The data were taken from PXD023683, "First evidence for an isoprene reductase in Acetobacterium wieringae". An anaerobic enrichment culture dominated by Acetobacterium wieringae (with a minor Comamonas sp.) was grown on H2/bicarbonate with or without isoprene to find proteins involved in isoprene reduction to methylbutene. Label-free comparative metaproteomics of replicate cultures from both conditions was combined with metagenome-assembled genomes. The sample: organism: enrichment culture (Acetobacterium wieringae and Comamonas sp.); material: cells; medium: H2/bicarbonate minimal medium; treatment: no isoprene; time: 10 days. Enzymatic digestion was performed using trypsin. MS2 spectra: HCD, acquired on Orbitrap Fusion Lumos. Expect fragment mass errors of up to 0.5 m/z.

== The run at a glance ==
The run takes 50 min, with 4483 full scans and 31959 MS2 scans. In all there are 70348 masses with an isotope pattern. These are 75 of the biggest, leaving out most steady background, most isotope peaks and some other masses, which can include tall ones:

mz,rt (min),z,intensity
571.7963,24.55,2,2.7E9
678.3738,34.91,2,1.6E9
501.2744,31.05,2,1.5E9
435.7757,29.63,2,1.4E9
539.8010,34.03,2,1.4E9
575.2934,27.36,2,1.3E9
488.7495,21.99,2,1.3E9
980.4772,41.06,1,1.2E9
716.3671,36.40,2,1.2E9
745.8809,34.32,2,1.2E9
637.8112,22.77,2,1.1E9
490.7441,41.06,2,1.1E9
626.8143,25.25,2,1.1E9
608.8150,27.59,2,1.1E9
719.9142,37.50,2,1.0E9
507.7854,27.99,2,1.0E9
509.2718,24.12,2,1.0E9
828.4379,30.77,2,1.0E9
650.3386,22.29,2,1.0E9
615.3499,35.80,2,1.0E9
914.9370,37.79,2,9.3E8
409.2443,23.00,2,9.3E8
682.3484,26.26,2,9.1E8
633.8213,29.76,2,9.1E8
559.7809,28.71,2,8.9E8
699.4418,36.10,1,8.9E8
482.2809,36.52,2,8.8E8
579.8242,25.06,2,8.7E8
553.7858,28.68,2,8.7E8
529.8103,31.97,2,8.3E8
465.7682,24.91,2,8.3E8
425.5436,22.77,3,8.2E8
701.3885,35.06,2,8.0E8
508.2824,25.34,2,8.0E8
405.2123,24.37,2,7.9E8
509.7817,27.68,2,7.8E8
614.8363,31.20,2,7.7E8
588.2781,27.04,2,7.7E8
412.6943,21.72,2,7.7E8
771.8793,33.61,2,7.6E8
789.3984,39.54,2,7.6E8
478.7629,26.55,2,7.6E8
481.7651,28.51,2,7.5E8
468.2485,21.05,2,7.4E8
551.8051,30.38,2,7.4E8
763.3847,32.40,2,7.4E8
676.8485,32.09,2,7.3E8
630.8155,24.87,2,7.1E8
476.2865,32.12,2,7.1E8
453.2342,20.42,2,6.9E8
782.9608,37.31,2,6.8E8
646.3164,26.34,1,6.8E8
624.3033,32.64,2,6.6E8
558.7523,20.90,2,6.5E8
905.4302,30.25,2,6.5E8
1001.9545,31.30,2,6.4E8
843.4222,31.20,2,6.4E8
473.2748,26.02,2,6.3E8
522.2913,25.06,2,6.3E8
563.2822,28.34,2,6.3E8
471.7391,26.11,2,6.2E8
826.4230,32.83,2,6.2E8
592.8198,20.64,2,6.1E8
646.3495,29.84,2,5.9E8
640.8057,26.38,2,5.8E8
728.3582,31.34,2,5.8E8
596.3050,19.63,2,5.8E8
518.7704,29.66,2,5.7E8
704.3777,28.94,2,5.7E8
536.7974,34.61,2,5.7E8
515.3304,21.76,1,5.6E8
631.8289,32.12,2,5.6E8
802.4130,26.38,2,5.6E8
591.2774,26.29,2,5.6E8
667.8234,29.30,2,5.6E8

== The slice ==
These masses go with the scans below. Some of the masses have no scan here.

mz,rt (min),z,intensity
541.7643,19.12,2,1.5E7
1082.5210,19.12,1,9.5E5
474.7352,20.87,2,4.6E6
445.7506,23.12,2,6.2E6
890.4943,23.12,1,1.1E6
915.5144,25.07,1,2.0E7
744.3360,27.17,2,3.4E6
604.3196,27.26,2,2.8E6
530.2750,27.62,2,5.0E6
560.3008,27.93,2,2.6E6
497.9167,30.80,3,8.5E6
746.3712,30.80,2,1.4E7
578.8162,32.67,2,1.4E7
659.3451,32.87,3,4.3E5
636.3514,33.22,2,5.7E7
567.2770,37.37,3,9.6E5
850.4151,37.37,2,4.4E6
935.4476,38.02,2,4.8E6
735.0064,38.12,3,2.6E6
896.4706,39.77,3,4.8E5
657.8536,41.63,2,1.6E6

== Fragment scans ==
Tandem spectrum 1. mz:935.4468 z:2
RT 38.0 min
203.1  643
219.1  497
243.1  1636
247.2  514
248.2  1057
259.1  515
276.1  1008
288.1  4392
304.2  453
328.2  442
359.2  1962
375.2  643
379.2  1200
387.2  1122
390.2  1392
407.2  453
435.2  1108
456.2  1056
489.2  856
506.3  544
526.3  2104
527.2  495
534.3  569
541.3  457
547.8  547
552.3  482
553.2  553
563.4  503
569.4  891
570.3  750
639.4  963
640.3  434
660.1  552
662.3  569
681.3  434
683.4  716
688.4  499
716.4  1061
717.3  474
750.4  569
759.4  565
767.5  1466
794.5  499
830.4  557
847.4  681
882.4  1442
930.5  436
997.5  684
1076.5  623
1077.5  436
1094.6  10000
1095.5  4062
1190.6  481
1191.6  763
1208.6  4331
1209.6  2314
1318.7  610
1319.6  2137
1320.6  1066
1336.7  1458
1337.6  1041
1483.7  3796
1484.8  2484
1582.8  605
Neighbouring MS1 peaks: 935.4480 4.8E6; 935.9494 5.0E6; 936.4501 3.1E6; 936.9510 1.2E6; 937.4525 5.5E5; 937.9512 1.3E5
Peaks accounted for: 248.2 = y2, 379.2 = y3, 526.3 = y4, 639.4 = y5, 767.5 = y6, 882.4 = y7, 997.5 = y8, 1094.6 = y9, 547.8 = y9^2, 1208.6 = y10, 1336.7 = y11, 1483.7 = y12, 1582.8 = y13, 288.1 = b3, 387.2 = b4, 534.3 = b5, 662.3 = b6, 750.4 = y6-17, 1076.5 = y9-18, 1190.6 = y10-18, 1191.6 = y10-17, 1318.7 = y11-18, 1319.6 = y11-17, 759.4 = b7-17, 359.2 = a4, 506.3 = a5, 527.2 = y4 M+1, 640.3 = y5 M+1, 1095.5 = y9 M+1, 1209.6 = y10 M+1, 1320.6 = y11-17 M+1, 1337.6 = y11 M+1, 1484.8 = y12 M+1
Peptide call: VGMVFQNPDDQLFMTK
Match confidence: 99%

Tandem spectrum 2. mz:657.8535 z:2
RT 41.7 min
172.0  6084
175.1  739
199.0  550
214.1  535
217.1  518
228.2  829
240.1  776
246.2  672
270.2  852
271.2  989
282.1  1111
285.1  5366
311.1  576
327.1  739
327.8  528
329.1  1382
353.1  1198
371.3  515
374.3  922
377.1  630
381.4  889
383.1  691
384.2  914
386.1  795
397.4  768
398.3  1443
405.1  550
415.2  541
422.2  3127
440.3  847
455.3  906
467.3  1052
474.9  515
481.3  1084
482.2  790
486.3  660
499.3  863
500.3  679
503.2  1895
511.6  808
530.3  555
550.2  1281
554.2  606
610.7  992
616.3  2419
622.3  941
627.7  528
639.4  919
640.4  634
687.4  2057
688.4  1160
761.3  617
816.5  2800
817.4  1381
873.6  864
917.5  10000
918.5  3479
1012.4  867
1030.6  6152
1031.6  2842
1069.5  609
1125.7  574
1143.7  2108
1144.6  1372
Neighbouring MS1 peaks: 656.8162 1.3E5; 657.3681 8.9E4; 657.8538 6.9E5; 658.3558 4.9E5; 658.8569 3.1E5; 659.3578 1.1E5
Peaks accounted for: 175.1 = y1, 246.2 = y2, 374.3 = y3, 503.2 = y4, 616.3 = y5, 687.4 = y6, 816.5 = y7, 917.5 = y8, 1030.6 = y9, 1143.7 = y10, 172.0 = b1, 285.1 = b2, 398.3 = b3, 499.3 = b4, 1069.5 = b9, 228.2 = y2-18, 486.3 = y4-17, 1125.7 = y10-18, 381.4 = b3-17, 481.3 = b4-18, 688.4 = y6 M+1, 817.4 = y7 M+1, 918.5 = y8 M+1, 1031.6 = y9 M+1, 1144.6 = y10 M+1
Peptide call: [+43.0058]-QILTEALEQAR
Match confidence: 90%

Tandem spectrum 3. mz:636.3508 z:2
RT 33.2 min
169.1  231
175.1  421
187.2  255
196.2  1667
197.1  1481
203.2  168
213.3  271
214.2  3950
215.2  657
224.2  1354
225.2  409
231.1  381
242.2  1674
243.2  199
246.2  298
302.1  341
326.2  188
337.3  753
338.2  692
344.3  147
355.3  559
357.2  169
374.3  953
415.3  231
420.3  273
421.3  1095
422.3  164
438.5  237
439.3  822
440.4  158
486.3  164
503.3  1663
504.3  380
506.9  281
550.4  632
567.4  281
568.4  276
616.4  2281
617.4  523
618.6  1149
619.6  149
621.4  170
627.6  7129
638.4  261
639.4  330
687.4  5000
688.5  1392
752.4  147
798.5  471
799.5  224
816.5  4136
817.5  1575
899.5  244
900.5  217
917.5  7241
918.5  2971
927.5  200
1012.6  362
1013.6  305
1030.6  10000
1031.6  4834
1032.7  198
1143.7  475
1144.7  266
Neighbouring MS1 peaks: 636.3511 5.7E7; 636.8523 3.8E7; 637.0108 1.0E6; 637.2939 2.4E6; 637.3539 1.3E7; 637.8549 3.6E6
Compared with scan 2, the neutral mass is about 43.01 Da lighter. Recurring here: that scan's y3, y4, y5, y6, y7, y8, y9 and y10. Moved by the same mass: that scan's b2 to 242.2, b3 to 355.3.
Peaks accounted for: 175.1 = y1, 246.2 = y2, 374.3 = y3, 503.3 = y4, 616.4 = y5, 687.4 = y6, 816.5 = y7, 917.5 = y8, 1030.6 = y9, 1143.7 = y10, 242.2 = b2, 355.3 = b3, 486.3 = y4-17, 798.5 = y7-18, 899.5 = y8-18, 1012.6 = y9-18, 224.2 = b2-18, 337.3 = b3-18, 439.3 = b4-17, 567.4 = b5-18, 638.4 = b6-18, 639.4 = b6-17, 752.4 = b7-17, 214.2 = a2, 627.6 = prec-18^2, 440.4 = b4-17 M+1, 504.3 = y4 M+1, 617.4 = y5 M+1, 688.5 = y6 M+1, 817.5 = y7 M+1, 918.5 = y8 M+1, 1031.6 = y9 M+1, 1144.7 = y10 M+1
Peptide call: QILTEALEQAR
Match confidence: 99%

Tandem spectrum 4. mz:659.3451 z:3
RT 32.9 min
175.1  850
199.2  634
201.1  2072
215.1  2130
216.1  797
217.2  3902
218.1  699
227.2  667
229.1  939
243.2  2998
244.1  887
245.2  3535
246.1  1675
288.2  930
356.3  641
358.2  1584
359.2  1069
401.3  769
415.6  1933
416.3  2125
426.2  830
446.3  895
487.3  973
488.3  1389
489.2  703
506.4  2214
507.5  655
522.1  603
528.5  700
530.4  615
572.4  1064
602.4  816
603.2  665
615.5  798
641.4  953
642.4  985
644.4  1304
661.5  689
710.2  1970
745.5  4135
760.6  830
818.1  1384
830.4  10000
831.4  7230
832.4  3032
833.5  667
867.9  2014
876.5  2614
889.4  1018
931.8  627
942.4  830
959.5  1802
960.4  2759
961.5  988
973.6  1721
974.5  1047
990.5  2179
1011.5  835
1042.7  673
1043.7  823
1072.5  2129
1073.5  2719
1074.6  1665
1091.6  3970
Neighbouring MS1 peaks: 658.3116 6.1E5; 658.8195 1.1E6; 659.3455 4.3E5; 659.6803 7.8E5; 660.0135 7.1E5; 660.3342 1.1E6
Peaks accounted for: 446.3 = y4, 876.5 = y8, 973.6 = y9, 487.3 = y9^2, 661.5 = y12^2, 710.2 = y13^2, 760.6 = y14^2, 818.1 = y15^2, 867.9 = y16^2, 243.2 = b2, 215.1 = a2, 530.4 = a5, 229.1 = y2-17 or b4^2, 974.5 = y9 M+1
Peptide call: IEVDTPYGKPSDDISLVK
Match confidence: 99%

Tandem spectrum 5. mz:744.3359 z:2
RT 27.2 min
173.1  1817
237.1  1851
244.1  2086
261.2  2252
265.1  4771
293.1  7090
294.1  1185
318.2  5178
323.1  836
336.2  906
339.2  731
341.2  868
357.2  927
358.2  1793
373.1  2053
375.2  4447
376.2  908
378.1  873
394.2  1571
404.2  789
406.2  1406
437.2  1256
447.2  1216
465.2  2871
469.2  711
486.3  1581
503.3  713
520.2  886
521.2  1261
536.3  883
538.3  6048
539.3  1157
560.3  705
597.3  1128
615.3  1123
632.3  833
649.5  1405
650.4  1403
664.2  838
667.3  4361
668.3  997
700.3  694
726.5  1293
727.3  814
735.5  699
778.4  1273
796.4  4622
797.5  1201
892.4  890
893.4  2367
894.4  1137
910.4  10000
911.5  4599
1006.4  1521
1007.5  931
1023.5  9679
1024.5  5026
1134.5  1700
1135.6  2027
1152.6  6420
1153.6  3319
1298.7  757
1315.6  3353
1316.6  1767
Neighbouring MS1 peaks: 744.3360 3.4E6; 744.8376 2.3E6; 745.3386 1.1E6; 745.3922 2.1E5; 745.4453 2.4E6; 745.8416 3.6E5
Peaks accounted for: 261.2 = y2, 375.2 = y3, 538.3 = y4, 667.3 = y5, 796.4 = y6, 910.4 = y7, 1023.5 = y8, 1152.6 = y9, 1315.6 = y10, 173.1 = b2, 336.2 = b3, 465.2 = b4, 244.1 = y2-17, 357.2 = y3-18, 358.2 = y3-17, 520.2 = y4-18, 521.2 = y4-17, 778.4 = y6-18, 892.4 = y7-18, 893.4 = y7-17, 503.3 = y8-18^2, 1134.5 = y9-18, 1298.7 = y10-17, 318.2 = b3-18, 447.2 = b4-18, 560.3 = b5-18, 437.2 = a4, 735.5 = prec-18^2, 376.2 = y3 M+1, 539.3 = y4 M+1, 668.3 = y5 M+1, 797.5 = y6 M+1, 894.4 = y7-17 M+1, 911.5 = y7 M+1, 1024.5 = y8 M+1, 1153.6 = y9 M+1, 1316.6 = y10 M+1
Peptide call: ATYELNEEYNNK
Match confidence: 99%

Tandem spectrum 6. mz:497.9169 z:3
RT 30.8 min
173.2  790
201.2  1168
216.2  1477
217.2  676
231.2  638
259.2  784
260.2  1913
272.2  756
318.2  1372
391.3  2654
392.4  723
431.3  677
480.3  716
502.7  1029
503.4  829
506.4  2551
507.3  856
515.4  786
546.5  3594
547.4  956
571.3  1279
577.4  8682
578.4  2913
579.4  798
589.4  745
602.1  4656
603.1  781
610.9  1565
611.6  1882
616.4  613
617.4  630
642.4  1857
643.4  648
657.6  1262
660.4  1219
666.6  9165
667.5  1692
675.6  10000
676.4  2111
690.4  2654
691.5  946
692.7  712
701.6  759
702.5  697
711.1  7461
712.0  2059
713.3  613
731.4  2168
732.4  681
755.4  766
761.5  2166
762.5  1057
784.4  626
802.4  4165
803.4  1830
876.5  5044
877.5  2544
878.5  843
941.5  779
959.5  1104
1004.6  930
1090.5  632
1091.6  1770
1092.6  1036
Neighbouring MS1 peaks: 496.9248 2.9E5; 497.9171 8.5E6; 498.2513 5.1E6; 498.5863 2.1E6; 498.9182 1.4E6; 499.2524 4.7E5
Peaks accounted for: 260.2 = y2, 391.3 = y3, 506.4 = y4, 577.4 = y5, 690.4 = y6, 761.5 = y7, 876.5 = y8, 1004.6 = y9, 502.7 = y9^2, 1091.6 = y10, 546.5 = y10^2, 610.9 = y11^2, 675.6 = y12^2, 711.1 = y13^2, 272.2 = b3, 201.2 = b4^2, 616.4 = b6, 731.4 = b7, 802.4 = b8, 602.1 = y11-18^2, 666.6 = y12-18^2, 713.3 = b7-18, 784.4 = b8-18, 392.4 = y3 M+1, 507.3 = y4 M+1, 578.4 = y5 M+1, 691.5 = y6 M+1, 732.4 = b7 M+1, 762.5 = y7 M+1, 803.4 = b8 M+1, 877.5 = y8 M+1, 1092.6 = y10 M+1
Peptide call: AAEESKDAIADMIK
Match confidence: 99%

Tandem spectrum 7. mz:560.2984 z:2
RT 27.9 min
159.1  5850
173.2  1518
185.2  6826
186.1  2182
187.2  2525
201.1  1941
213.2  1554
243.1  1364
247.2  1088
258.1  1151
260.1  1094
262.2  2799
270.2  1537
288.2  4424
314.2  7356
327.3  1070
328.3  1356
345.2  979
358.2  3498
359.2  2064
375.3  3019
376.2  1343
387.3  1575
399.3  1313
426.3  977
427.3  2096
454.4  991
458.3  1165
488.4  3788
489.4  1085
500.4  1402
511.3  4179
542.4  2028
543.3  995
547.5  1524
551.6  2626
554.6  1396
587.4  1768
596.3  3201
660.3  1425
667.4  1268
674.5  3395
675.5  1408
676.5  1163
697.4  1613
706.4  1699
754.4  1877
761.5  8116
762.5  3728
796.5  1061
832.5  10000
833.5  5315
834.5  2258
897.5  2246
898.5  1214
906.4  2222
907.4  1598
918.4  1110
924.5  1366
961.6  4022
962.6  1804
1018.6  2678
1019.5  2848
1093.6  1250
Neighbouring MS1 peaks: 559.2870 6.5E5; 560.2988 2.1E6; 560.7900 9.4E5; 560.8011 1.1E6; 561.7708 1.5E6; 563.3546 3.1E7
Peaks accounted for: 262.2 = y2, 375.3 = y3, 488.4 = y4, 587.4 = y5, 674.5 = y6, 761.5 = y7, 832.5 = y8, 961.6 = y9, 1018.6 = y10, 159.1 = b2, 288.2 = b3, 359.2 = b4, 358.2 = y3-17, 270.2 = b3-18, 260.1 = a3, 551.6 = prec-18^2, 489.4 = y4 M+1, 675.5 = y6 M+1, 762.5 = y7 M+1, 833.5 = y8 M+1, 962.6 = y9 M+1
Peptide call: TGEASSVLIDK
Match confidence: 99%

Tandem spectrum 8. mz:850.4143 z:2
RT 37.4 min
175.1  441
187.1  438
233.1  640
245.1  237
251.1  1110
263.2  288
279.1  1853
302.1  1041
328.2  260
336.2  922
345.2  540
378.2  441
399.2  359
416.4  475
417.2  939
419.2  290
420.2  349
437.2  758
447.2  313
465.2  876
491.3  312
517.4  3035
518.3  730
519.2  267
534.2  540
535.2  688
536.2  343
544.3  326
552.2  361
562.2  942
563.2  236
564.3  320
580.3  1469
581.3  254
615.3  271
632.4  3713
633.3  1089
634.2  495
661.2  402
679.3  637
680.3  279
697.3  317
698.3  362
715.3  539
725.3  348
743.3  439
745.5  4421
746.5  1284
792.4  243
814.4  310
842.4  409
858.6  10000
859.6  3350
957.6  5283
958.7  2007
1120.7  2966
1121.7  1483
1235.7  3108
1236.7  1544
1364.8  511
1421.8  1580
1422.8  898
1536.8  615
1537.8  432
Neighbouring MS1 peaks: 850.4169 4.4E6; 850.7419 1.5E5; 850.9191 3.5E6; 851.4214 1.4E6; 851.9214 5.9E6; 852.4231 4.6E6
Peaks accounted for: 175.1 = y1, 345.2 = y3, 416.4 = y4, 517.4 = y5, 632.4 = y6, 745.5 = y7, 858.6 = y8, 957.6 = y9, 1120.7 = y10, 1235.7 = y11, 1364.8 = y12, 1421.8 = y13, 1536.8 = y14, 279.1 = b2, 336.2 = b3, 465.2 = b4, 580.3 = b5, 743.3 = b6, 842.4 = b7, 328.2 = y3-17, 399.2 = y4-17, 615.3 = y6-17, 447.2 = b4-18, 562.2 = b5-18, 725.3 = b6-18, 251.1 = a2, 437.2 = a4, 552.2 = a5, 715.3 = a6, 814.4 = a7, 518.3 = y5 M+1, 581.3 = b5 M+1, 633.3 = y6 M+1, 746.5 = y7 M+1, 859.6 = y8 M+1, 958.7 = y9 M+1, 1121.7 = y10 M+1, 1236.7 = y11 M+1, 1422.8 = y13 M+1, 1537.8 = y14 M+1
Peptide call: YDGEDYVLIDTAGLR
Match confidence: 99%

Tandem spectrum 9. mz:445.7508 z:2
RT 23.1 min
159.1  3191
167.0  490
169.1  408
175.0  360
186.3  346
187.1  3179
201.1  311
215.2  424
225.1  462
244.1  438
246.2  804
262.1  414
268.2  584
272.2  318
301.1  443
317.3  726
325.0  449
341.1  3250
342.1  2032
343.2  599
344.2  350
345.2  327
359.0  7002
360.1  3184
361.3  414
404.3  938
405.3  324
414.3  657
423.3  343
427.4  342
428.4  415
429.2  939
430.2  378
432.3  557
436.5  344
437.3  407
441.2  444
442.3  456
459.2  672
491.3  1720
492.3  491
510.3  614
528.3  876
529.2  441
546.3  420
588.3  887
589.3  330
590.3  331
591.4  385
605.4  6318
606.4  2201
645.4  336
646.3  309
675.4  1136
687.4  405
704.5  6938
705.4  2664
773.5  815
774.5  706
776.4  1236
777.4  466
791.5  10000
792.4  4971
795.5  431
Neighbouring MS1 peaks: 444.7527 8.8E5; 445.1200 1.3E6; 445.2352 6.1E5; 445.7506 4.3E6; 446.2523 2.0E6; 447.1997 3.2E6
Peaks accounted for: 246.2 = y2, 317.3 = y3, 404.3 = y4, 491.3 = y5, 605.4 = y6, 704.5 = y7, 791.5 = y8, 187.1 = b2, 645.4 = b7, 588.3 = y6-17, 687.4 = y7-17, 773.5 = y8-18, 169.1 = b2-18, 268.2 = b3-18, 159.1 = a2, 546.3 = a6, 405.3 = y4 M+1, 492.3 = y5 M+1, 589.3 = y6-17 M+1, 606.4 = y6 M+1, 705.4 = y7 M+1, 792.4 = y8 M+1
Peptide call: VSVNSSAVK
Match confidence: 99%

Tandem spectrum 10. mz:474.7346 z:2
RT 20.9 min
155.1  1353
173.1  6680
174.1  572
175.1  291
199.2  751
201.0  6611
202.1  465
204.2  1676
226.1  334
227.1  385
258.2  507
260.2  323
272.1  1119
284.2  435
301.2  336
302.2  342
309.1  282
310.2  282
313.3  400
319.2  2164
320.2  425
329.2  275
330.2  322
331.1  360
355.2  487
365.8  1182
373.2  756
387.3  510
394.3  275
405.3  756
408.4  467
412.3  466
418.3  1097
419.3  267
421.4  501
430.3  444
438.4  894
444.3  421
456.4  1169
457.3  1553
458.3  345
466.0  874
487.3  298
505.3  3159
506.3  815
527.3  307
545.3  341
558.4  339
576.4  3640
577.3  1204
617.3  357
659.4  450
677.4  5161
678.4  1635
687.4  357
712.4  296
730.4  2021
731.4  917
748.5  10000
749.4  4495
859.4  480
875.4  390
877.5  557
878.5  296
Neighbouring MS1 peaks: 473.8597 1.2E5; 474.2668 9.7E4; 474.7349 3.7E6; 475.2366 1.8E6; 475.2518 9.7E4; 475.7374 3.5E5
Peaks accounted for: 204.2 = y2, 319.2 = y3, 418.3 = y4, 505.3 = y5, 576.4 = y6, 677.4 = y7, 748.5 = y8, 877.5 = y9, 201.0 = b2, 272.1 = b3, 373.2 = b4, 444.3 = b5, 301.2 = y3-18, 302.2 = y3-17, 487.3 = y5-18, 558.4 = y6-18, 659.4 = y7-18, 730.4 = y8-18, 365.8 = y8-18^2, 859.4 = y9-18, 355.2 = b4-18, 173.1 = a2, 466.0 = prec-18^2, 419.3 = y4 M+1, 506.3 = y5 M+1, 577.3 = y6 M+1, 678.4 = y7 M+1, 749.4 = y8 M+1, 878.5 = y9 M+1
Peptide call: AEATASVDGK
Match confidence: 99%

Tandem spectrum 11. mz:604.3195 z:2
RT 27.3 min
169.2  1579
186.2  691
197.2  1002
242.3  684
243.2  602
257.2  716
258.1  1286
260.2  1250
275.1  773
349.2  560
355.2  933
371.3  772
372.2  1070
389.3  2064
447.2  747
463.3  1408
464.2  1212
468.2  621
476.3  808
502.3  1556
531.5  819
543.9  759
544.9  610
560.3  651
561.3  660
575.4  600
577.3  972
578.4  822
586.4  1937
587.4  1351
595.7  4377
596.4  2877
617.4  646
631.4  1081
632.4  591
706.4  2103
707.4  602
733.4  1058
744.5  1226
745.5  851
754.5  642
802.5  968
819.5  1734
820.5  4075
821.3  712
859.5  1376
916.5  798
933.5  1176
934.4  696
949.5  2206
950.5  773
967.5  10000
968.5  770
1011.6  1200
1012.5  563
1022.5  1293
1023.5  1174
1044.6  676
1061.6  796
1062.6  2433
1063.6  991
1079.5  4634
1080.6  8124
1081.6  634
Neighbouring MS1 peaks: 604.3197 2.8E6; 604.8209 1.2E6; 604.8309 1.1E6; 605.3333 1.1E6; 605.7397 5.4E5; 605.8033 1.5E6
Peaks accounted for: 275.1 = y2, 389.3 = y3, 502.3 = y4, 631.4 = y5, 744.5 = y6, 859.5 = y7, 1022.5 = y8, 1079.5 = y9, 186.2 = b2, 349.2 = b3, 464.2 = b4, 577.3 = b5, 706.4 = b6, 819.5 = b7, 933.5 = b8, 257.2 = y2-18, 258.1 = y2-17, 371.3 = y3-18, 372.2 = y3-17, 1062.6 = y9-17, 169.2 = b2-17, 447.2 = b4-17, 560.3 = b5-17, 802.5 = b7-17, 916.5 = b8-17, 1044.6 = b9-17, 531.5 = b9^2 or y9-18^2, 595.7 = prec-18^2, 632.4 = y5 M+1, 707.4 = b6 M+1, 934.4 = b8 M+1, 1063.6 = y9-17 M+1
Peptide call: KGYDLELNQK
Match confidence: 99%

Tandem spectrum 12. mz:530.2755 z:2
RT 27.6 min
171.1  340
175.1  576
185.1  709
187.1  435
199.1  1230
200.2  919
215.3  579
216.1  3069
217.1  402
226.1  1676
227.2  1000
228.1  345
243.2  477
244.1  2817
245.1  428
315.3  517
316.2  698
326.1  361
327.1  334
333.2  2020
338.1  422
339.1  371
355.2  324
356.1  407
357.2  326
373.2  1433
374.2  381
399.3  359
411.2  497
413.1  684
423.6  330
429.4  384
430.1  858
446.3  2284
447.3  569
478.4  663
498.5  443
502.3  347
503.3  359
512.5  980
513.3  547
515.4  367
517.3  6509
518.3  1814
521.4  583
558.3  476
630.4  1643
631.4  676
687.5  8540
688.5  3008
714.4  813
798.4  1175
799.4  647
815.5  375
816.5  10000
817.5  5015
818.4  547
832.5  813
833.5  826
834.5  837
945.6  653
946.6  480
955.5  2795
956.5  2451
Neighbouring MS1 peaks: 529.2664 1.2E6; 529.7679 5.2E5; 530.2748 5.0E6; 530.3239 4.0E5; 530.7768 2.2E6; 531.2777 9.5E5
Peaks accounted for: 175.1 = y1, 333.2 = y3, 446.3 = y4, 517.3 = y5, 630.4 = y6, 687.5 = y7, 816.5 = y8, 945.6 = y9, 244.1 = b2, 373.2 = b3, 430.1 = b4, 315.3 = y3-18, 316.2 = y3-17, 429.4 = y4-17, 798.4 = y8-18, 226.1 = b2-18, 355.2 = b3-18, 356.1 = b3-17, 413.1 = b4-17, 216.1 = a2, 521.4 = prec-18^2, 374.2 = b3 M+1, 447.3 = y4 M+1, 518.3 = y5 M+1, 631.4 = y6 M+1, 688.5 = y7 M+1, 817.5 = y8 M+1, 946.6 = y9 M+1
Peptide call: NEEGLAISAR
Match confidence: 99%

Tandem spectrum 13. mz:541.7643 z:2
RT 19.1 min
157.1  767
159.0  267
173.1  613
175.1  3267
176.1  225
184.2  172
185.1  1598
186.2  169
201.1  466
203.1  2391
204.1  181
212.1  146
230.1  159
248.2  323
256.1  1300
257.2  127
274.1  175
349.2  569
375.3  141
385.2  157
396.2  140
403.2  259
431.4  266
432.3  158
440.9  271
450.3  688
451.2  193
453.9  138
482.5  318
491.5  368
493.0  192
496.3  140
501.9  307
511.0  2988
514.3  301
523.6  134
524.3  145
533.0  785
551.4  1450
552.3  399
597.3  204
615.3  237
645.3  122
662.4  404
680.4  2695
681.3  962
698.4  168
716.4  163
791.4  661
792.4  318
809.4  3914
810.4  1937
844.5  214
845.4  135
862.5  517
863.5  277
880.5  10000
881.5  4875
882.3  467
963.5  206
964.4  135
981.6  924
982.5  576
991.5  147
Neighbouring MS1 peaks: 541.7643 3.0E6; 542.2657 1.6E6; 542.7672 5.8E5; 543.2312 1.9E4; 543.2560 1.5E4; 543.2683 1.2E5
Peaks accounted for: 248.2 = y2, 349.2 = y3, 450.3 = y4, 551.4 = y5, 680.4 = y6, 809.4 = y7, 880.5 = y8, 440.9 = y8^2, 981.6 = y9, 203.1 = b2, 403.2 = b4, 662.4 = y6-18, 791.4 = y7-18, 862.5 = y8-18, 963.5 = y9-18, 185.1 = b2-18, 256.1 = b3-18, 514.3 = b5-18, 615.3 = b6-18, 175.1 = a2, 451.2 = y4 M+1, 552.3 = y5 M+1, 681.3 = y6 M+1, 810.4 = y7 M+1, 881.5 = y8 M+1, 982.5 = y9 M+1
Peptide call: TTAEETTTTK
Match confidence: 99%

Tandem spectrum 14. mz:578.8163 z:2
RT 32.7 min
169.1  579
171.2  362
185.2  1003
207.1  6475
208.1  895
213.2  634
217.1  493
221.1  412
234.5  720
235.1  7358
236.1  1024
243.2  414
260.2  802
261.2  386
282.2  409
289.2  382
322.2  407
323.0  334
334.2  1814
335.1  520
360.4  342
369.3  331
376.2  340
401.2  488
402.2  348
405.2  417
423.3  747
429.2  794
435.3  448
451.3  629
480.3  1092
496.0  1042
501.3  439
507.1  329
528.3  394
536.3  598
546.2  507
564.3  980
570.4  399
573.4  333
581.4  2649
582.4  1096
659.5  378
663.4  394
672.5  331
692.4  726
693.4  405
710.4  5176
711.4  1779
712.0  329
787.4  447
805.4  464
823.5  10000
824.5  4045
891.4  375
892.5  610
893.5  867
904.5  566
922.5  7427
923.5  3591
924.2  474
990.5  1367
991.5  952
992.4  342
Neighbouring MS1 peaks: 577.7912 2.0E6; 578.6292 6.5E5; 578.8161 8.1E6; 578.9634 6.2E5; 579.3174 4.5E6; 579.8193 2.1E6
Peaks accounted for: 260.2 = y2, 423.3 = y3, 480.3 = y4, 581.4 = y5, 710.4 = y6, 823.5 = y7, 922.5 = y8, 235.1 = b2, 334.2 = b3, 243.2 = y2-17, 564.3 = y5-17, 692.4 = y6-18, 805.4 = y7-18, 904.5 = y8-18, 217.1 = b2-18, 429.2 = b4-18, 207.1 = a2, 582.4 = y5 M+1, 711.4 = y6 M+1, 824.5 = y7 M+1, 923.5 = y8 M+1
Peptide call: AYVLETGYIK
Match confidence: 99%

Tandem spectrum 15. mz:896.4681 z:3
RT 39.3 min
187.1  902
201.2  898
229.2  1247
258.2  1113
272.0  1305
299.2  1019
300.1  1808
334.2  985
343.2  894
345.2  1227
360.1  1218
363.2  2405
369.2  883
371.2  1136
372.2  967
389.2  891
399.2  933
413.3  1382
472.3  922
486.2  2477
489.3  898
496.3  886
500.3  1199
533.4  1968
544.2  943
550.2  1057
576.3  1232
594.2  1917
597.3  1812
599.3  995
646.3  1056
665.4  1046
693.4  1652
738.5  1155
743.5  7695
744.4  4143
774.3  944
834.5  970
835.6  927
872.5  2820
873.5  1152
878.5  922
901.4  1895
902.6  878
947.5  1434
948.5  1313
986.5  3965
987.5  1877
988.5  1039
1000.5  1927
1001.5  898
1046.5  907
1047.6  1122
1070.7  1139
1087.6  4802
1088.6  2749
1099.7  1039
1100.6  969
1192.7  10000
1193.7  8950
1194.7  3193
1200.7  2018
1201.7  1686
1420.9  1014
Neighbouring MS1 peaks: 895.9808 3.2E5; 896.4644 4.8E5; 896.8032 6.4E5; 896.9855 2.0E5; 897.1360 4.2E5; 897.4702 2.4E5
Peaks accounted for: 363.2 = y3, 533.4 = y5, 646.3 = y6, 743.5 = y7, 872.5 = y8, 986.5 = y9, 1087.6 = y10, 1200.7 = y11, 299.2 = b3, 413.3 = b4, 738.5 = b7, 901.4 = b8, 1000.5 = b9, 1099.7 = b10, 345.2 = y3-18, 597.3 = a6, 902.6 = b8 M+1, 987.5 = y9 M+1, 1001.5 = b9 M+1, 1088.6 = y10 M+1, 1201.7 = y11 M+1
Peptide call: VAQNPDLYVVSSDVLTNEPIGITSR
Match confidence: 99%

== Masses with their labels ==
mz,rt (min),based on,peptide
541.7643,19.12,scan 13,TTAEETTTTK
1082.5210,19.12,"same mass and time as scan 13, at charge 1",TTAEETTTTK
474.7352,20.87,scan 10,AEATASVDGK
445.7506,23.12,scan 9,VSVNSSAVK
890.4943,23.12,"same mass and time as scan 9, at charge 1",VSVNSSAVK
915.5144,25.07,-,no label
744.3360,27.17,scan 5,ATYELNEEYNNK
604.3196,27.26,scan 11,KGYDLELNQK
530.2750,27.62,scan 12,NEEGLAISAR
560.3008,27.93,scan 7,TGEASSVLIDK
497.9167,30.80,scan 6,AAEESKDAIADMIK
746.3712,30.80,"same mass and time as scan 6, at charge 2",AAEESKDAIADMIK
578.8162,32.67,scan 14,AYVLETGYIK
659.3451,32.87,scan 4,IEVDTPYGKPSDDISLVK
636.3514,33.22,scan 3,QILTEALEQAR
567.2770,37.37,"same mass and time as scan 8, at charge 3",YDGEDYVLIDTAGLR
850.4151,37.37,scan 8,YDGEDYVLIDTAGLR
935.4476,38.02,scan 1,VGMVFQNPDDQLFMTK
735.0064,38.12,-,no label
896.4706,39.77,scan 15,VAQNPDLYVVSSDVLTNEPIGITSR
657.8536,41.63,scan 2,[+43.0058]-QILTEALEQAR